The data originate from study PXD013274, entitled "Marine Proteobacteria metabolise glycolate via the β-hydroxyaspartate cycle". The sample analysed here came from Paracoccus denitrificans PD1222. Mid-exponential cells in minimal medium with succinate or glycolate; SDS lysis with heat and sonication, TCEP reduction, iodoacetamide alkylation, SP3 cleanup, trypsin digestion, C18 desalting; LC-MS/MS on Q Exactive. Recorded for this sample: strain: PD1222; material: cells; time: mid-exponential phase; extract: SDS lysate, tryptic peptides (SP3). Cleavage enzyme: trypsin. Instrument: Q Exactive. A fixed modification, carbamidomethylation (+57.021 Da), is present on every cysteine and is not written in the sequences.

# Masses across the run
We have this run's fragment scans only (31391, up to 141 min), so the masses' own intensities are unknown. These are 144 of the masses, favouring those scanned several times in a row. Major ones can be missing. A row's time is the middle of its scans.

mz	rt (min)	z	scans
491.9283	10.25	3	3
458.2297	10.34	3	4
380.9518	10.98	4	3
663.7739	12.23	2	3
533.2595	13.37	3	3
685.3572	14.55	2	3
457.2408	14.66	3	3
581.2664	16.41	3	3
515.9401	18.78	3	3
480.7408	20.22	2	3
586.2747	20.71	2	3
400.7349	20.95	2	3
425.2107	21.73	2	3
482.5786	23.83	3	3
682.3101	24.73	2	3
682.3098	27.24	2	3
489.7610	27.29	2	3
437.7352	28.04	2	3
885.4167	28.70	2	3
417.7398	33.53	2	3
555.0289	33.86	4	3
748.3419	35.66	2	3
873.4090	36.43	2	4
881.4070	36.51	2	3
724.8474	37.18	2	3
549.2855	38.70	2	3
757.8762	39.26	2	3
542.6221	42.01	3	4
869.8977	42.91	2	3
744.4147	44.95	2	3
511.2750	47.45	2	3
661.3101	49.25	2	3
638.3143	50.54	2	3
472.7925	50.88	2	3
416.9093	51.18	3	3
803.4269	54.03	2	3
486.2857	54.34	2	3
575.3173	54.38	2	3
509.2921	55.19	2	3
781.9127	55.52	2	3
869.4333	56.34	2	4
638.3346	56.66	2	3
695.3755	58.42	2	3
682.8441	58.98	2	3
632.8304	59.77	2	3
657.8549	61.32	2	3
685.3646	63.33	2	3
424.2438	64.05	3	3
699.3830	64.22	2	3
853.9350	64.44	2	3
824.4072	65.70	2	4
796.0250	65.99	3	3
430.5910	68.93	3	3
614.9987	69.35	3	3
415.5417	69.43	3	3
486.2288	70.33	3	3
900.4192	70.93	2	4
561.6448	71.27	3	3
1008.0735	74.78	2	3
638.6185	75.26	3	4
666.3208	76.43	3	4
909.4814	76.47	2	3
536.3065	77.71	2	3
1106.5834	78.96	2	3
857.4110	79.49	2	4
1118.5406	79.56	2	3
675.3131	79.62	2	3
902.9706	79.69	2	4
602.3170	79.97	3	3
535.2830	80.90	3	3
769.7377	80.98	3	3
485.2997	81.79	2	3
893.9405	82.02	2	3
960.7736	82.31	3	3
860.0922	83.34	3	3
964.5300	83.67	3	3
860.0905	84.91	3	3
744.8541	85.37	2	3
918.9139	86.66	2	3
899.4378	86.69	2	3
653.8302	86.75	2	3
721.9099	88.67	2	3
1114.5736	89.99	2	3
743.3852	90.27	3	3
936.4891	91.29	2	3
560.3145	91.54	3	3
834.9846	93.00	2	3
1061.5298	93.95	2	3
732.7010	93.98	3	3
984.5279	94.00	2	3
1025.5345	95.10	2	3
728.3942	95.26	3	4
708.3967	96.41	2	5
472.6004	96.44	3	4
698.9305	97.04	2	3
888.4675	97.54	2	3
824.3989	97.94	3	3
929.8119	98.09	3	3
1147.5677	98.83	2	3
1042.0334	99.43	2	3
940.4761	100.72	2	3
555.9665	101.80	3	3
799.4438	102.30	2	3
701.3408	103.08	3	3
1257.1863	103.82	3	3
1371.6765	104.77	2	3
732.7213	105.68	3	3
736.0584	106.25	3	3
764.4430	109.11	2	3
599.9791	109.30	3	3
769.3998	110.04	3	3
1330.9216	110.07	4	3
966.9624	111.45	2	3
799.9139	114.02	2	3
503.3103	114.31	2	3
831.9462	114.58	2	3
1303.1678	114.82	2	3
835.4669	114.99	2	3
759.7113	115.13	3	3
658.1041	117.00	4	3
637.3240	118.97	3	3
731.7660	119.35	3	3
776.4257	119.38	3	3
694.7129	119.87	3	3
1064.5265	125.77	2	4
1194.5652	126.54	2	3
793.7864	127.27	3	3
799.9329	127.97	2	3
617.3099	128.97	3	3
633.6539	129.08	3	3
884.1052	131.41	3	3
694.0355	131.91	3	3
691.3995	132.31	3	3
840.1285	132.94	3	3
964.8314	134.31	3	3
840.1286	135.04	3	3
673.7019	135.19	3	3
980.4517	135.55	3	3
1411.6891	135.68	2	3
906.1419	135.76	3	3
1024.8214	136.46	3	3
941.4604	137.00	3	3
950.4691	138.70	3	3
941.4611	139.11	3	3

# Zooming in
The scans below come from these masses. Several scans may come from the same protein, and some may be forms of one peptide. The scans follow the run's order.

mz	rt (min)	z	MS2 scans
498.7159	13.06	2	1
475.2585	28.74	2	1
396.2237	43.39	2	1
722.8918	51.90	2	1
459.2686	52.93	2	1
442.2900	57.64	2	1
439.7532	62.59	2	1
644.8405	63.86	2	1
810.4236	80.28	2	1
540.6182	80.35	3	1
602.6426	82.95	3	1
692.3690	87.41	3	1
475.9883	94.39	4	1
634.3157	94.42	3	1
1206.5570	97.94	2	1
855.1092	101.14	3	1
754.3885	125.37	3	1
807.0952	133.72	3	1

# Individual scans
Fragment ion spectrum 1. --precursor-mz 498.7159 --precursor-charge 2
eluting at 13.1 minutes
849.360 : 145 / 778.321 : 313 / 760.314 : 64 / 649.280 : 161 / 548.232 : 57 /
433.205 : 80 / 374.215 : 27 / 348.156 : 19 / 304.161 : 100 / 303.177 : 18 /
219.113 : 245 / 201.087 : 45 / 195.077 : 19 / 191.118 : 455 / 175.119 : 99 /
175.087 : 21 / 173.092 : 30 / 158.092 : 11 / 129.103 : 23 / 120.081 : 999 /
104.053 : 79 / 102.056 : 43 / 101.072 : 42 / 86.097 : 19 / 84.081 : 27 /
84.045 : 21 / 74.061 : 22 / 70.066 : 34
Interpretation: FAETDEER (prob. 0.99)
Ion assignments: {"immonium T": 74.06, "immonium E-H2O": 84.05, "immonium E": 102.06, "immonium F": 120.08, "y1-NH3": 158.09, "internal AE-CO": 173.09, "y1": 175.12, "a2": 191.12, "internal AE": 201.09, "b2": 219.11, "y2": 304.16, "b3": 348.16, "y3": 433.21, "y4": 548.23, "y5": 649.28, "y6-H2O": 760.31, "y6": 778.32, "y7": 849.36}

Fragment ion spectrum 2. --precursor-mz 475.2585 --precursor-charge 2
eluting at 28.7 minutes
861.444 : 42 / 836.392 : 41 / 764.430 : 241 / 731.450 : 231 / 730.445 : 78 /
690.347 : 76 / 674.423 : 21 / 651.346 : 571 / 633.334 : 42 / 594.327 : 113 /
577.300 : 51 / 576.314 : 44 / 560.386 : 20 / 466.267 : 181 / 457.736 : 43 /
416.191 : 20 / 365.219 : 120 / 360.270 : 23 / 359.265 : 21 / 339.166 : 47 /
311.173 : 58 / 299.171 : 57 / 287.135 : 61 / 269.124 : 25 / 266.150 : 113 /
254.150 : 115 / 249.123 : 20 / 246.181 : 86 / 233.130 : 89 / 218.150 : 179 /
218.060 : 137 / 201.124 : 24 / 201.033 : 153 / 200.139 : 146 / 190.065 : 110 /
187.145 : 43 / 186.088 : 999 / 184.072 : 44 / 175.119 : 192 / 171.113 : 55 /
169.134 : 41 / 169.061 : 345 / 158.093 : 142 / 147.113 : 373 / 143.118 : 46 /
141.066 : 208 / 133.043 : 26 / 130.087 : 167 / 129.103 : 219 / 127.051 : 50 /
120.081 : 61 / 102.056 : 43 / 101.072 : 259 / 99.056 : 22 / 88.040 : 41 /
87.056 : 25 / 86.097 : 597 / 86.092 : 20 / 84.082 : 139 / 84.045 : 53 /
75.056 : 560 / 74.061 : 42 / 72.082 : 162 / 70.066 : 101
Interpretation: ANLGQTFAK (prob. 0.99)
Ion assignments: {"immonium T": 74.06, "immonium Q-NH3": 84.05, "immonium K-NH3": 84.08, "immonium L/I": 86.10, "immonium N": 87.06, "immonium Q": 101.07, "immonium F": 120.08, "y1-H2O": 129.10, "y1-NH3": 130.09, "internal LG-CO": 143.12, "y1": 147.11, "a2": 158.09, "b2-NH3": 169.06, "internal LG": 171.11, "b2": 186.09, "y2-H2O": 200.14, "y2-NH3": 201.12, "y2": 218.15, "internal TF": 249.12, "internal GQT-H2O": 269.12, "internal GQT": 287.14, "b3": 299.17, "b4-NH3": 339.17, "y3": 365.22, "y4": 466.27, "y5-H2O": 576.31, "y5-NH3": 577.30, "y5": 594.33, "y6-H2O": 633.33, "y6": 651.35, "y7": 764.43, "y8-NH3": 861.44}

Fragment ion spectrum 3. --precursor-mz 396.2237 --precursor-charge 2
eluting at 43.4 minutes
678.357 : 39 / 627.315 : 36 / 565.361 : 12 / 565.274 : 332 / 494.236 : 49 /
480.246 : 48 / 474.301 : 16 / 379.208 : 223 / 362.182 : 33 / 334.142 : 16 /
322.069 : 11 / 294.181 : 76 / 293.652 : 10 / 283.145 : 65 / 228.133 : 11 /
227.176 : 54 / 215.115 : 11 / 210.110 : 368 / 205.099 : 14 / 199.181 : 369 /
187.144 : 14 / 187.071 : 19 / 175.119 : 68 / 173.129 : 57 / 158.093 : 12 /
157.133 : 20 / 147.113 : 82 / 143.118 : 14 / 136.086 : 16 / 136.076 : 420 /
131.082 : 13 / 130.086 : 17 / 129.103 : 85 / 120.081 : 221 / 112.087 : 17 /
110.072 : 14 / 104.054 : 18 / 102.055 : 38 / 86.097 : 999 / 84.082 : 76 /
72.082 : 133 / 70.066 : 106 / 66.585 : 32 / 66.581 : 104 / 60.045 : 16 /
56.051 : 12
Interpretation: LIADFGR (prob. 0.98)
Ion assignments: {"immonium L/I": 86.10, "immonium R-NH3": 112.09, "immonium F": 120.08, "y1-NH3": 158.09, "y1": 175.12, "internal AD": 187.07, "a2": 199.18, "internal FG": 205.10, "y2-NH3": 215.12, "b2": 227.18, "internal ADF": 334.14, "y3-NH3": 362.18, "y3": 379.21, "y4": 494.24, "y5": 565.27, "y6": 678.36}

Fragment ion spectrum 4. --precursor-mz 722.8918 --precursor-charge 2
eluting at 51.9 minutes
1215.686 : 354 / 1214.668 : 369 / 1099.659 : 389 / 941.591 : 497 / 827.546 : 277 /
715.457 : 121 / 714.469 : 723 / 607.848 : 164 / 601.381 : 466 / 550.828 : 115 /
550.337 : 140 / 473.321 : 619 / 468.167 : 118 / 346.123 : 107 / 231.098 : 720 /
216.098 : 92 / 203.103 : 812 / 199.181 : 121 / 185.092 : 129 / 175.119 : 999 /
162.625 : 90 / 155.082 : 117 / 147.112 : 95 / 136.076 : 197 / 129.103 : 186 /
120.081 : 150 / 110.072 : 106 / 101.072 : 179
Interpretation: TEDGTNLLQGLKR (prob. 0.99)
Ion assignments: {"immonium Q": 101.07, "y1": 175.12, "a2": 203.10, "internal TN": 216.10, "b2": 231.10, "b3": 346.12, "y4": 473.32, "y10 2+": 550.34, "y5": 601.38, "y11 2+": 607.85, "y6": 714.47, "y7": 827.55, "y8": 941.59, "y10": 1099.66}

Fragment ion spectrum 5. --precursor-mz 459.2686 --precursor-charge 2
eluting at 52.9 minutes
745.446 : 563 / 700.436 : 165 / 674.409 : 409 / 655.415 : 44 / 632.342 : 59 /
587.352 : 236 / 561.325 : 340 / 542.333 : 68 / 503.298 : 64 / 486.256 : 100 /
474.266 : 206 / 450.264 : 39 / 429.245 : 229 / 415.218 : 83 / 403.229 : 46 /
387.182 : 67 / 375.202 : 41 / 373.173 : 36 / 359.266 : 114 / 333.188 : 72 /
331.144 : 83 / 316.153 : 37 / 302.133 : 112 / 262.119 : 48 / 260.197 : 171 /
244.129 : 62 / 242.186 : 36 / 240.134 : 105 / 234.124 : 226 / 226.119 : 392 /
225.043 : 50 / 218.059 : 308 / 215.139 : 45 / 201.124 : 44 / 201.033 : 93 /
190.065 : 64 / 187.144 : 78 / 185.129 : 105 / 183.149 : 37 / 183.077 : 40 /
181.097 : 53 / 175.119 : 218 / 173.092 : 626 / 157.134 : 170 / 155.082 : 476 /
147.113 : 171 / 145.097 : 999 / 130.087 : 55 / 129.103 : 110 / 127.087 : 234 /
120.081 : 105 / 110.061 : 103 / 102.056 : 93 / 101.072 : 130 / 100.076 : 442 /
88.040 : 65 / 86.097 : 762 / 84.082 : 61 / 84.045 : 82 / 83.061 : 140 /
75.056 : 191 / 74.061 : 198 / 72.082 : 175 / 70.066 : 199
Interpretation: ATALSDVLK (prob. 0.99)
Ion assignments: {"immonium V": 72.08, "immonium T": 74.06, "immonium K-NH3": 84.08, "immonium L/I": 86.10, "immonium D": 88.04, "y1-H2O": 129.10, "y1-NH3": 130.09, "a2": 145.10, "y1": 147.11, "b2-H2O": 155.08, "internal AL-CO": 157.13, "b2": 173.09, "internal AL": 185.13, "internal LS": 201.12, "b3-H2O": 226.12, "y2-H2O": 242.19, "b3": 244.13, "y2": 260.20, "internal SDV": 302.13, "internal LSD": 316.15, "y3": 359.27, "internal LSDV": 415.22, "p-H2O 2+": 450.26, "y5": 561.33, "y6": 674.41, "y7": 745.45}
Further peaks fit a co-eluting peptide: GCLLALDR, 2+, precursor 459.25. Ions: y1 175.12, b2 218.06, b3 331.14, y3 403.23, y4 474.27, y5 587.35, y6 700.44

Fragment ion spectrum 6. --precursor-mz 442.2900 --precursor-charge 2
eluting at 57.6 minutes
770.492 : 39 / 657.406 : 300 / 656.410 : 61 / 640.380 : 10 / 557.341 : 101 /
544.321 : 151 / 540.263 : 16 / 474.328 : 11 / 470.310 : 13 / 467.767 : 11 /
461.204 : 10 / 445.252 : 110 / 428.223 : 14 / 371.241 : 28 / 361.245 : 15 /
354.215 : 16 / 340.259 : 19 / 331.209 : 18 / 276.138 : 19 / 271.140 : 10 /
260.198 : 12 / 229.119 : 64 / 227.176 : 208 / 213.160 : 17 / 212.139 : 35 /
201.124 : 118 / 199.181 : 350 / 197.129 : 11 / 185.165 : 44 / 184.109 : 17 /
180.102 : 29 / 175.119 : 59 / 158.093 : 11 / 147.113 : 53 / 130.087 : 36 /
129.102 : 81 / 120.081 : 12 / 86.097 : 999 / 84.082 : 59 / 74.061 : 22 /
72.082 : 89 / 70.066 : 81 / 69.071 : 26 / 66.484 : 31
Interpretation: LLLVNGVR (prob. 0.99)
Ion assignments: {"immonium V": 72.08, "immonium L/I": 86.10, "y1-NH3": 158.09, "y1": 175.12, "internal LV-CO": 185.17, "a2": 199.18, "internal LV": 213.16, "b2": 227.18, "internal VNG": 271.14, "y3": 331.21, "b3": 340.26, "y4-NH3": 428.22, "y4": 445.25, "y5": 544.32, "y6-NH3": 640.38, "y6": 657.41, "y7": 770.49}

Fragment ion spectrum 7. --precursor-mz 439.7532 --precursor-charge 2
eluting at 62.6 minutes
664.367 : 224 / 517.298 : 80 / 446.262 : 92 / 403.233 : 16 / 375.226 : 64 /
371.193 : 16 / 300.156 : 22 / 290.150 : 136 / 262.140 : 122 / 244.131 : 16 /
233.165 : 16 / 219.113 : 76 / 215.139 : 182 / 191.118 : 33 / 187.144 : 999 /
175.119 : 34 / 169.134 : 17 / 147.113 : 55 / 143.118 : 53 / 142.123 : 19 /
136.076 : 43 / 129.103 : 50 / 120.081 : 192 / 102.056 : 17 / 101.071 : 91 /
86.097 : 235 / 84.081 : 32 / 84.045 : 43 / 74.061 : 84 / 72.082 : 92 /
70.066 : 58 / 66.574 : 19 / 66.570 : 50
Interpretation: TLFAALDK (prob. 0.99)
Ion assignments: {"a1": 74.06, "immonium K-NH3": 84.08, "immonium L/I": 86.10, "immonium F": 120.08, "y1-H2O": 129.10, "y1": 147.11, "a2": 187.14, "internal FA-CO": 191.12, "b2": 215.14, "internal FA": 219.11, "y2-H2O": 244.13, "y2": 262.14, "internal FAA": 290.15, "internal ALD": 300.16, "internal AALD": 371.19, "y3": 375.23, "internal LFAA": 403.23, "y4": 446.26, "y5": 517.30, "y6": 664.37}

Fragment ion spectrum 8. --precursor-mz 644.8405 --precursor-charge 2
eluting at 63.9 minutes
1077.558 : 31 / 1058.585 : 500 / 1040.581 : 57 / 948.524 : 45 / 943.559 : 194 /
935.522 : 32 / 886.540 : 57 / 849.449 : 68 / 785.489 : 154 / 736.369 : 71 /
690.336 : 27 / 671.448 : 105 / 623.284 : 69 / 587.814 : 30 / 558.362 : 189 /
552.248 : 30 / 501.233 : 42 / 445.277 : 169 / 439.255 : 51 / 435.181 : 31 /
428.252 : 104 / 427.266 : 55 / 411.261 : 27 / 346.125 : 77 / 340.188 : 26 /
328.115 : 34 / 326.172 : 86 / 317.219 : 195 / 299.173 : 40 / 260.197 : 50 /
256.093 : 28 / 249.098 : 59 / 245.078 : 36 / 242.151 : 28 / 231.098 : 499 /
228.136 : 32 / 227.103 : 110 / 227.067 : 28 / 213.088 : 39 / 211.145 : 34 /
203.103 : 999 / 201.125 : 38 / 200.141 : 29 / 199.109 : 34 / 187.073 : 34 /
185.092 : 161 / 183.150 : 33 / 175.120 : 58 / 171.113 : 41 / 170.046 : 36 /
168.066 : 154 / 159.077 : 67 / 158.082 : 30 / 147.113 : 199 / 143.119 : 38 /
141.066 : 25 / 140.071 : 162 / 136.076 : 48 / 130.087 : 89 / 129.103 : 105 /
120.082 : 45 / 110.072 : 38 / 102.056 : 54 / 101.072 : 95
Relative to scan 4, the neutral mass is about 156.10 Da lighter. The peaks in common include scan 4's b2 and b3. Shifted by that mass: that scan's y4 to 317.22 (y3 here), y5 to 445.28 (y4 here), y6 to 558.36 (y5 here), y7 to 671.45 (y6 here), y8 to 785.49 (y7 here).
Interpretation: TEDGTNLLQGLK (prob. 0.99)
Ion assignments: {"immonium Q": 101.07, "immonium E": 102.06, "y1-H2O": 129.10, "y1-NH3": 130.09, "internal GT-H2O": 141.07, "internal GL-CO": 143.12, "y1": 147.11, "internal GT": 159.08, "internal GL": 171.11, "internal NL-CO": 200.14, "a2": 203.10, "b2-H2O": 213.09, "internal ED-H2O": 227.07, "internal NL": 228.14, "b2": 231.10, "internal LQ": 242.15, "internal ED": 245.08, "y2": 260.20, "internal LQG": 299.17, "y3": 317.22, "b3-H2O": 328.12, "b3": 346.13, "y4-H2O": 427.27, "y4-NH3": 428.25, "y4": 445.28, "y5": 558.36, "y6": 671.45, "y7": 785.49, "y8": 886.54, "y9": 943.56, "y10-H2O": 1040.58, "y10": 1058.59}

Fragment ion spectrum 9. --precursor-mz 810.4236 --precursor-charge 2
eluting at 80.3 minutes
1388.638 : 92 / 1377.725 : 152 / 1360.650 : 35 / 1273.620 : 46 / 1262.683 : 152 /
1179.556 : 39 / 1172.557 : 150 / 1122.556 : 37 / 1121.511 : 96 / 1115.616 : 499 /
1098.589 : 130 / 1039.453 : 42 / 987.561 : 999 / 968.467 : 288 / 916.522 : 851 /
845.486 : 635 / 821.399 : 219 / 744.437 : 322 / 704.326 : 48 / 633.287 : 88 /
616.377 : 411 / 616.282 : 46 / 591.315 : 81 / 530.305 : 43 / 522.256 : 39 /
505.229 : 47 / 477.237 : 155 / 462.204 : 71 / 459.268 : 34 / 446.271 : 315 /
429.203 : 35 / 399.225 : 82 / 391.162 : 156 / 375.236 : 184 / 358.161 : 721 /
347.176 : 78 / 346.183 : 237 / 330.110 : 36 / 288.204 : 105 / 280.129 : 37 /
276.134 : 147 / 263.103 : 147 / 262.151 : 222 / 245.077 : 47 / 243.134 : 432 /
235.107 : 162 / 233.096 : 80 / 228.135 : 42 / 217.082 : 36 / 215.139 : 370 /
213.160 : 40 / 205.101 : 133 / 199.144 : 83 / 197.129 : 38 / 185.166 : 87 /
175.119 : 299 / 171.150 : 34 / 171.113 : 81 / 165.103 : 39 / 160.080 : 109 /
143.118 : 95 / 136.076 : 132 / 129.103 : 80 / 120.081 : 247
Interpretation: LEDFQAATQGIASLR (prob. 0.99)
Ion assignments: {"immonium F": 120.08, "internal GI-CO": 143.12, "internal GI": 171.11, "y1": 175.12, "a2": 215.14, "internal ED-CO": 217.08, "internal DF-CO": 235.11, "b2": 243.13, "internal ED": 245.08, "internal DF": 263.10, "internal FQ": 276.13, "y2": 288.20, "b3": 358.16, "y3": 375.24, "internal DFQ": 391.16, "y4": 446.27, "a4": 477.24, "b4": 505.23, "y6": 616.38, "b5": 633.29, "b6": 704.33, "y7": 744.44, "y8": 845.49, "y9": 916.52, "y10": 987.56, "y11-NH3": 1098.59, "y11": 1115.62, "y12": 1262.68, "y13": 1377.73}

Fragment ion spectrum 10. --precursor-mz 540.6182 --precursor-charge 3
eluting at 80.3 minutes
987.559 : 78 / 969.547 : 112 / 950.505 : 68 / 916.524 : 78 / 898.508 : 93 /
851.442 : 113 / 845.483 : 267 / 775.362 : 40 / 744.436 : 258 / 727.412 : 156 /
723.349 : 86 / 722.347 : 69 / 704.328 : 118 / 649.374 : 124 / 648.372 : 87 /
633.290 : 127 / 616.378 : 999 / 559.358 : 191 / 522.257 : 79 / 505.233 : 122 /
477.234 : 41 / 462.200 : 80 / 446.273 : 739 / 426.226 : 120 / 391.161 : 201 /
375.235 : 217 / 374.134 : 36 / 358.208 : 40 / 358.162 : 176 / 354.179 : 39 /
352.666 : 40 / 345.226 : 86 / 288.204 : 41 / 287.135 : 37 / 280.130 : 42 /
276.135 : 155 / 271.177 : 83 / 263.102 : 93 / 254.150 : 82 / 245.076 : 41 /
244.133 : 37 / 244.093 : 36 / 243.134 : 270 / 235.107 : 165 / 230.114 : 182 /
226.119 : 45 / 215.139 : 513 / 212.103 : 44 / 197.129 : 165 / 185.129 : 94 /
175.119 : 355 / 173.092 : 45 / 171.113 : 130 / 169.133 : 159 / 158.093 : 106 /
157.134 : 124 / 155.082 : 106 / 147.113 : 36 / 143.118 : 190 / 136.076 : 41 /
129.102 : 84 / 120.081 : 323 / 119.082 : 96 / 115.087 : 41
Same neutral mass as scan 9, in a different charge state and at about the same time. The peaks in common include that scan's y2, y3, y4, y6, y7, y8, y9 and y10.
Interpretation: LEDFQAATQGIASLR (prob. 0.99)
Ion assignments: {"immonium F": 120.08, "internal GI-CO": 143.12, "internal AT-H2O": 155.08, "internal IA-CO": 157.13, "y1-NH3": 158.09, "internal GI": 171.11, "internal AT": 173.09, "y1": 175.12, "internal IA": 185.13, "internal TQ-H2O": 212.10, "a2": 215.14, "internal TQ": 230.11, "internal DF-CO": 235.11, "b2": 243.13, "internal ED": 245.08, "internal DF": 263.10, "y2-NH3": 271.18, "internal FQ": 276.14, "internal TQG": 287.14, "y2": 288.20, "b3": 358.16, "y3-NH3": 358.21, "y3": 375.24, "internal DFQ": 391.16, "y4": 446.27, "internal DFQA": 462.20, "a4": 477.23, "b4": 505.23, "y5": 559.36, "y6": 616.38, "b5": 633.29, "b6": 704.33, "y7-NH3": 727.41, "y7": 744.44, "b7": 775.36, "y8": 845.48, "y9-H2O": 898.51, "y9": 916.52, "y10-H2O": 969.55, "y10": 987.56}

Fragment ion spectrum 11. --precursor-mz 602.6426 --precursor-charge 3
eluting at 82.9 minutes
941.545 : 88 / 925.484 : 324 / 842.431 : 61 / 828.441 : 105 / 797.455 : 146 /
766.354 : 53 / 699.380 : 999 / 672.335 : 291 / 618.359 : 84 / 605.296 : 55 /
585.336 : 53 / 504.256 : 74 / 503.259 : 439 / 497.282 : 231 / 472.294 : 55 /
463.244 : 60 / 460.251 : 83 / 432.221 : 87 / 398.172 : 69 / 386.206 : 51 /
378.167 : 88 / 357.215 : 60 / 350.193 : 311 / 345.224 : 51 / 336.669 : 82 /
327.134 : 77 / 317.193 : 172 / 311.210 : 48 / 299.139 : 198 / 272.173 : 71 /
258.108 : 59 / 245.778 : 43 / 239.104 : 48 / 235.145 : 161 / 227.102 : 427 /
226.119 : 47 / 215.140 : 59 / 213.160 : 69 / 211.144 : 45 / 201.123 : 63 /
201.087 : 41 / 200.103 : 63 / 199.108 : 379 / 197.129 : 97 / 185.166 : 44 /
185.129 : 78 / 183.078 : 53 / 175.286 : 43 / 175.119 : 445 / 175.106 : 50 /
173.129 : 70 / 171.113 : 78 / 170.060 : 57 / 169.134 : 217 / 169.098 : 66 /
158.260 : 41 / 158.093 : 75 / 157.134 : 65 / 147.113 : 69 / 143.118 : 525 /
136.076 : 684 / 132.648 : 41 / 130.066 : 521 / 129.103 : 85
Interpretation: YYALEAGLPEPVADAAR (prob. 0.99)
Ion assignments: {"immonium Y": 136.08, "internal GL-CO": 143.12, "internal AL-CO": 157.13, "y1-NH3": 158.09, "internal PV-CO": 169.13, "internal GL": 171.11, "y1": 175.12, "internal EA-H2O": 183.08, "internal AL": 185.13, "internal PV": 197.13, "internal PE-CO": 199.11, "internal EA": 201.09, "internal LP": 211.14, "internal PE": 227.10, "internal EAG": 258.11, "a2": 299.14, "y3": 317.19, "b2": 327.13, "y7 2+": 350.19, "b3": 398.17, "y4": 432.22, "y9 2+": 463.24, "y5": 503.26, "y7": 699.38, "y9": 925.48}

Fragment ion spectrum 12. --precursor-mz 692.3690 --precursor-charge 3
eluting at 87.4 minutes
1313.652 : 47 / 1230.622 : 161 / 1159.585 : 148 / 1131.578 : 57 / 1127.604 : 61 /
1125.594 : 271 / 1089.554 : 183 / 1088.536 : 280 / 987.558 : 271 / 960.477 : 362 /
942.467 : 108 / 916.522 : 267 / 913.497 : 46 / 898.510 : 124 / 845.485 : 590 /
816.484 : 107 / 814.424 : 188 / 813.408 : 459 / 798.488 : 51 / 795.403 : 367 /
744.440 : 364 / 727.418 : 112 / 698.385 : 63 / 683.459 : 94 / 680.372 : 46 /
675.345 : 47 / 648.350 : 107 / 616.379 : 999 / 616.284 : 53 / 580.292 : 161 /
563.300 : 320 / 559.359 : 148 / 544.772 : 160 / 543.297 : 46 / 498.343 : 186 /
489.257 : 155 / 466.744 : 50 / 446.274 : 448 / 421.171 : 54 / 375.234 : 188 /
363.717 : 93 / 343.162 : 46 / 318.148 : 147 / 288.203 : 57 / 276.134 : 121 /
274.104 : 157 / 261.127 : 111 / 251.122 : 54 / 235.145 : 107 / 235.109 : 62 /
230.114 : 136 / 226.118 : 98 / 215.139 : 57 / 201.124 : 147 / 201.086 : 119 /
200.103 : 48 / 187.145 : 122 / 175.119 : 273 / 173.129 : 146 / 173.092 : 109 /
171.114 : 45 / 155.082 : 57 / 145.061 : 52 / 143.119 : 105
Compared with scan 10, this peptide measures about 455.25 Da heavier. The peaks in common include scan 10's y3, y4, y5, y6, y7, y8, y9 and y10. Shifted by that mass: that scan's b2 to 698.39 (b6 here), b3 to 813.41 (b7 here), b4 to 960.48 (b8 here), b5 to 1088.54 (b9 here), b6 to 1159.59 (b10 here).
Interpretation: EAVRLEDFQAATQGIASLR (prob. 0.99)
Ion assignments: {"internal AV-CO": 143.12, "internal AV": 171.11, "a2": 173.09, "internal SL-CO": 173.13, "y1": 175.12, "internal QA": 200.10, "b2": 201.09, "internal SL": 201.12, "internal TQ": 230.11, "internal FQ": 276.13, "y2": 288.20, "y7-H2O 2+": 363.72, "y3": 375.23, "y4": 446.27, "b9 2+": 544.77, "y5": 559.36, "b10 2+": 580.29, "y6": 616.38, "b6-H2O": 680.37, "b6": 698.39, "y7-NH3": 727.42, "y7": 744.44, "b7-H2O": 795.40, "b7": 813.41, "y8": 845.49, "y9-H2O": 898.51, "y9": 916.52, "b8-H2O": 942.47, "b8": 960.48, "y10": 987.56, "b9": 1088.54, "a10": 1131.58, "b10": 1159.59, "b11": 1230.62, "b12-H2O": 1313.65}

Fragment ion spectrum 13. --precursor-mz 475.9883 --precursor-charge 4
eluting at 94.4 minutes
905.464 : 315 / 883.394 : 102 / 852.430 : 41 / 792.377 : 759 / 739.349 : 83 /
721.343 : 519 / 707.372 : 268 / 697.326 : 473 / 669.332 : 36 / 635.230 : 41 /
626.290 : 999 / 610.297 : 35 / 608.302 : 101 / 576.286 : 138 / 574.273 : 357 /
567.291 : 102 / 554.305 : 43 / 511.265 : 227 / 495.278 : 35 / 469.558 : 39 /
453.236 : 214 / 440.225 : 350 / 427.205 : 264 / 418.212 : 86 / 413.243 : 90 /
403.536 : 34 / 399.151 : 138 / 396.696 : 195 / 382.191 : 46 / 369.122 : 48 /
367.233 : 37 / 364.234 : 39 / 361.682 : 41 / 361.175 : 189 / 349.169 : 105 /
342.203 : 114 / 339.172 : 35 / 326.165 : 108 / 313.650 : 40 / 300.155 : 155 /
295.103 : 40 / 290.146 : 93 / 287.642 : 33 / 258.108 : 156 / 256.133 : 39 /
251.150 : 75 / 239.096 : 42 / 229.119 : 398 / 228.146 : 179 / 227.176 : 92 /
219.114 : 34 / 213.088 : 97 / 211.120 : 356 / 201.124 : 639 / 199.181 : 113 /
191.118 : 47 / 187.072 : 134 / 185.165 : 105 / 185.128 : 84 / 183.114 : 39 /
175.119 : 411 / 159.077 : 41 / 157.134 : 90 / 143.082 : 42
Interpretation: ARPDADAADLLAFFHDR (prob. 0.99)
Ion assignments: {"internal AA": 143.08, "internal LA-CO": 157.13, "internal DA-CO": 159.08, "y1": 175.12, "internal LA": 185.13, "internal DA": 187.07, "internal AF-CO": 191.12, "internal LL-CO": 199.18, "internal DL-CO": 201.12, "b2-NH3": 211.12, "internal PD": 213.09, "internal AF": 219.11, "internal LL": 227.18, "b2": 228.15, "internal DL": 229.12, "b5 2+": 256.13, "internal ADA": 258.11, "y4 2+": 287.64, "y2": 290.15, "internal ADL": 300.16, "b6 2+": 313.65, "internal DLL": 342.20, "b7 2+": 349.17, "y5 2+": 361.18, "y6 2+": 396.70, "internal PDAD": 399.15, "internal ADLL": 413.24, "y3": 427.21, "b4": 440.23, "y7 2+": 453.24, "b5": 511.27, "y9 2+": 567.29, "y4": 574.27, "b6": 626.29, "a7": 669.33, "b7": 697.33, "y5": 721.34, "y6": 792.38, "b9": 883.39, "y7": 905.46}

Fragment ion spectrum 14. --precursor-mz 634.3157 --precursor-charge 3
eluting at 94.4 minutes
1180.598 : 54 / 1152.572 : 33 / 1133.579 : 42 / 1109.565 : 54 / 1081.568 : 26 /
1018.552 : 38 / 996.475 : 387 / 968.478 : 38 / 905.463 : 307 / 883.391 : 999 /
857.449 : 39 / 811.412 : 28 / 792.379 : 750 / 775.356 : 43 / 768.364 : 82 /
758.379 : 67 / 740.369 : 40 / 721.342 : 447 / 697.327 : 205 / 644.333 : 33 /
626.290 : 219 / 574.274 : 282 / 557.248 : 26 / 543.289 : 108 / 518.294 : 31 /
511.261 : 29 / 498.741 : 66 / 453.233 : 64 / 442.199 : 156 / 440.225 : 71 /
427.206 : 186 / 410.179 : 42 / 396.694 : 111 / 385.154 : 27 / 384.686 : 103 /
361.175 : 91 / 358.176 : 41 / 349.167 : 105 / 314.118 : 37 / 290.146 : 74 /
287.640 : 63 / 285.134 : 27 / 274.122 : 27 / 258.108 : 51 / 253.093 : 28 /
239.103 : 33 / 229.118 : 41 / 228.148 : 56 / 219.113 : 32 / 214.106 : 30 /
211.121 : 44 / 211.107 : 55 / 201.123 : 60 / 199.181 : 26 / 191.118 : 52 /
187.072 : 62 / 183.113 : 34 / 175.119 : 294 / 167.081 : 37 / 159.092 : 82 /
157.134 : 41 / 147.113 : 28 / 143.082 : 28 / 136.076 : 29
Same neutral mass as scan 13, at another charge and at about the same time. Shared peaks include scan 13's y4, y4 2+, y5, y5 2+, y6, y6 2+, y7 and y7 2+.
Interpretation: ARPDADAADLLAFFHDR (prob. 0.99)
Ion assignments: {"internal AA": 143.08, "y1": 175.12, "internal DA": 187.07, "internal AF-CO": 191.12, "internal DL-CO": 201.12, "b2-NH3": 211.12, "y3 2+": 214.11, "internal AF": 219.11, "b2": 228.15, "internal DL": 229.12, "internal HD": 253.09, "internal ADA": 258.11, "internal FH": 285.13, "y4 2+": 287.64, "y2": 290.15, "b7 2+": 349.17, "y5 2+": 361.18, "b8 2+": 384.69, "y6 2+": 396.69, "y3-NH3": 410.18, "y3": 427.21, "b4": 440.23, "b9 2+": 442.20, "y7 2+": 453.23, "b10 2+": 498.74, "b5": 511.26, "y4-NH3": 557.25, "y4": 574.27, "b6": 626.29, "b7": 697.33, "y5": 721.34, "a8": 740.37, "b8": 768.36, "y6-NH3": 775.36, "y6": 792.38, "b9": 883.39, "y7": 905.46, "a10": 968.48, "b10": 996.48, "y8": 1018.55, "a11": 1081.57, "b11": 1109.57, "y9": 1133.58, "b12": 1180.60}

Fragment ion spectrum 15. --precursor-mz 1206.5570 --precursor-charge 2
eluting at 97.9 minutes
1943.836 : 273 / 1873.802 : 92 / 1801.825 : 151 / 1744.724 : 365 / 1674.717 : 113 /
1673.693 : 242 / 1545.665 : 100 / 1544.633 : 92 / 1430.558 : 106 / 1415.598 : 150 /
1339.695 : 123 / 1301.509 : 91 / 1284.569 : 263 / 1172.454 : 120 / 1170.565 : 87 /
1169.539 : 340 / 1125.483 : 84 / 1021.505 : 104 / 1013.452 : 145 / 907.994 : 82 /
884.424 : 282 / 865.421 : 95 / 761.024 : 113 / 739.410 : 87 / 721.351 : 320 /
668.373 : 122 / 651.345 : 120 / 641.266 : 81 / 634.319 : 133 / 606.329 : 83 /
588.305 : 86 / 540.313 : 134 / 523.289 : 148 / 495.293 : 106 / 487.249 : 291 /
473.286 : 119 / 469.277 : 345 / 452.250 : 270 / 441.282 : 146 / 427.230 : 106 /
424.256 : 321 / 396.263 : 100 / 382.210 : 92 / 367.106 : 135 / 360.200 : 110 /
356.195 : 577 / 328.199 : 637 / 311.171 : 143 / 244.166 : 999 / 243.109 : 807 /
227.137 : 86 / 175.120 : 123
Interpretation: AGNILAQAEEMDGVEYSFGADPK (prob. 0.99)
Ion assignments: {"y2-NH3": 227.14, "b3": 243.11, "y2": 244.17, "a4": 328.20, "b4": 356.20, "a5": 441.28, "b5-NH3": 452.25, "b5": 469.28, "y5": 487.25, "b6-NH3": 523.29, "b6": 540.31, "y6": 634.32, "b7-NH3": 651.35, "b7": 668.37, "y7": 721.35, "b8": 739.41, "y8": 884.42, "y9": 1013.45, "y11": 1169.54, "y12": 1284.57, "y13": 1415.60, "y14": 1544.63, "y15": 1673.69, "b16-NH3": 1674.72, "y16": 1744.72, "y18": 1943.84}

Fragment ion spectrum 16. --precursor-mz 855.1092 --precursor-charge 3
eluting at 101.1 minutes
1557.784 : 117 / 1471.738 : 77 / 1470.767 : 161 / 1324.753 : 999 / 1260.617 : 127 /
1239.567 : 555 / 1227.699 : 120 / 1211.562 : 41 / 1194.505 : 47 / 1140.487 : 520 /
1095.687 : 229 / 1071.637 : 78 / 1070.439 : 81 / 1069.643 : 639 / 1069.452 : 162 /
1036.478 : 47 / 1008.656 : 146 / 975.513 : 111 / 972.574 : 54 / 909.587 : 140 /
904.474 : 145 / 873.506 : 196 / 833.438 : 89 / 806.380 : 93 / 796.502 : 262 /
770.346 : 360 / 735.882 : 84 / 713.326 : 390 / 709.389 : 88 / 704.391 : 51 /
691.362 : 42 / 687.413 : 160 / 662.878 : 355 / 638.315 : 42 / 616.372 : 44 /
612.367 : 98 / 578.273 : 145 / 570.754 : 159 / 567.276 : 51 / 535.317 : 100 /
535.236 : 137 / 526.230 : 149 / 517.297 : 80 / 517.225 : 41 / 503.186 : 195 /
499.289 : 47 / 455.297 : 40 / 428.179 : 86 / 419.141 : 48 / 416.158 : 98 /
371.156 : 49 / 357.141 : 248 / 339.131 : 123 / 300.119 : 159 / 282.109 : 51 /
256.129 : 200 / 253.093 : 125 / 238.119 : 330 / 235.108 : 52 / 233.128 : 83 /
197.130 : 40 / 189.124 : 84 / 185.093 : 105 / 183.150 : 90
Interpretation: DHYSPLGPSDAVPSAPVSVAVALADK (prob. 0.99)
Ion assignments: {"internal SP": 185.09, "internal VP": 197.13, "internal PSA-H2O": 238.12, "b2": 253.09, "internal PSA": 256.13, "internal PSD-H2O": 282.11, "internal PSD": 300.12, "internal GPSD": 357.14, "internal PSDA": 371.16, "b3": 416.16, "y5-H2O": 499.29, "b4": 503.19, "y5": 517.30, "b10-H2O 2+": 526.23, "b10 2+": 535.24, "y11 2+": 535.32, "internal PLGPSD": 567.28, "b11 2+": 570.75, "y6": 616.37, "y14 2+": 662.88, "y7": 687.41, "b6": 713.33, "b7": 770.35, "y9": 873.51, "y10": 972.57, "b10": 1069.45, "y11": 1069.64, "b11": 1140.49, "y13": 1227.70, "b12": 1239.57, "y14": 1324.75}
Further peaks fit a co-eluting peptide: VLSDDGFQVFPYCTEDLSVCGR, 3+, precursor 855.39. Ions: y5 578.27, y6 691.36, y7 806.38, y9 1036.48

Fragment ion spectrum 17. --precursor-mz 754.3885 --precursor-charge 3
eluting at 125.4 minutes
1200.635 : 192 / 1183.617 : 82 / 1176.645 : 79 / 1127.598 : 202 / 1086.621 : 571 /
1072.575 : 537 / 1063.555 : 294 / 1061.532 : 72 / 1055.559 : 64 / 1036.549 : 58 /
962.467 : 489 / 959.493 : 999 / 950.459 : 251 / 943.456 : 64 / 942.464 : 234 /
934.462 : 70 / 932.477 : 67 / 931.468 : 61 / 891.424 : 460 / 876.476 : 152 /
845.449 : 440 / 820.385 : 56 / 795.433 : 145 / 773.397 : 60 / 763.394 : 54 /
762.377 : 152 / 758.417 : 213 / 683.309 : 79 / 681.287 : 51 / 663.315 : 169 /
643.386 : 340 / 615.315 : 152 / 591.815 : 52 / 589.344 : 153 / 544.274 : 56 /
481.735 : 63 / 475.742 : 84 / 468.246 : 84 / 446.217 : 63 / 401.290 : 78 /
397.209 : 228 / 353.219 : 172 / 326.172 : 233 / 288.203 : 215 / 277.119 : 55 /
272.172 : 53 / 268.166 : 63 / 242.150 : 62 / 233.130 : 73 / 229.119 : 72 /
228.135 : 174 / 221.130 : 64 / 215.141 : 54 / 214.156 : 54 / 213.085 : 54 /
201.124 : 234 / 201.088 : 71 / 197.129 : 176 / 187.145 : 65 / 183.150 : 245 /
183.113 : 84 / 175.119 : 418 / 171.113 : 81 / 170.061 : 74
Interpretation: APIDAFFEAVQINSDNQILR (prob. 0.99)
Ion assignments: {"internal AV": 171.11, "y1": 175.12, "internal EA": 201.09, "internal ID-CO": 201.12, "internal QI-CO": 214.16, "internal VQ": 228.14, "internal ID": 229.12, "internal QI": 242.15, "internal FE": 277.12, "y2": 288.20, "internal PID": 326.17, "b4": 397.21, "y3": 401.29, "b5": 468.25, "internal PIDAF": 544.27, "y10-H2O 2+": 591.82, "b6": 615.32, "y5": 643.39, "y6": 758.42, "b7": 762.38, "y7": 845.45, "b8": 891.42, "a9": 934.46, "y8-NH3": 942.46, "y8": 959.49, "b9": 962.47, "y9-NH3": 1055.56, "b10": 1061.53, "y9": 1072.58, "y10-NH3": 1183.62, "y10": 1200.64}

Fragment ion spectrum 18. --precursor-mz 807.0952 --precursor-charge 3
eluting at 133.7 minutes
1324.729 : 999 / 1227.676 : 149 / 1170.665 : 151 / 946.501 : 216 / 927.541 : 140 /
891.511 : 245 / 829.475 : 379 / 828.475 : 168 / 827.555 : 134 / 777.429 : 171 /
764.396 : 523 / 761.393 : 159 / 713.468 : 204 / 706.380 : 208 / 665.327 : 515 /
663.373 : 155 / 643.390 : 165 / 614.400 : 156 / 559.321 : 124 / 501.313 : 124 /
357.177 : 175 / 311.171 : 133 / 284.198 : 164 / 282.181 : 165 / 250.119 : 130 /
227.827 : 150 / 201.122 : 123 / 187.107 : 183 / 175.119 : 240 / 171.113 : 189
Interpretation: HDIIDAVLSMPGNDDLVLLVNR (prob. 0.90)
Ion assignments: {"internal AV": 171.11, "y1": 175.12, "internal LS": 201.12, "internal AVL": 284.20, "y4": 501.31, "y5": 614.40, "b6": 665.33, "y6": 713.47, "b7": 764.40, "b9-H2O": 946.50, "y11": 1227.68, "y12": 1324.73}

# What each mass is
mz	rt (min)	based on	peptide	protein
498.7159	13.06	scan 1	FAETDEER	glyS
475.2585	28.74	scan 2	ANLGQTFAK	glyS
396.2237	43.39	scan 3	LIADFGR	glyS
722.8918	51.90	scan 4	TEDGTNLLQGLKR	glyS
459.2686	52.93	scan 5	ATALSDVLK	glyS
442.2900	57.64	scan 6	LLLVNGVR	glyS
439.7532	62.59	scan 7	TLFAALDK	glyS
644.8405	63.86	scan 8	TEDGTNLLQGLK	glyS
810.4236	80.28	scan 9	LEDFQAATQGIASLR	glyS
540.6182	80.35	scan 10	LEDFQAATQGIASLR	glyS
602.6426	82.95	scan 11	YYALEAGLPEPVADAAR	glyS
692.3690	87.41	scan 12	EAVRLEDFQAATQGIASLR	glyS
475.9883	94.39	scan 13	ARPDADAADLLAFFHDR	glyS
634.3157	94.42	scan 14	ARPDADAADLLAFFHDR	glyS
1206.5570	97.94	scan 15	AGNILAQAEEMDGVEYSFGADPK	glyS
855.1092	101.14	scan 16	DHYSPLGPSDAVPSAPVSVAVALADK	glyS
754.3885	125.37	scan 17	APIDAFFEAVQINSDNQILR	glyS
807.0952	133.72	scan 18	HDIIDAVLSMPGNDDLVLLVNR	glyS

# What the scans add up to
- Scans 1, 2, 3, 4, 5, 6, 7, 8, 9, 10, 11, 12, 13, 14, 15, 16, 17 and 18: 16 peptides of Glycine--tRNA ligase beta subunit (glyS, A1AZF8). These scans cover residues 413-455, 488-521, 533-615, 622-660 and 676-682 of its 685 residues.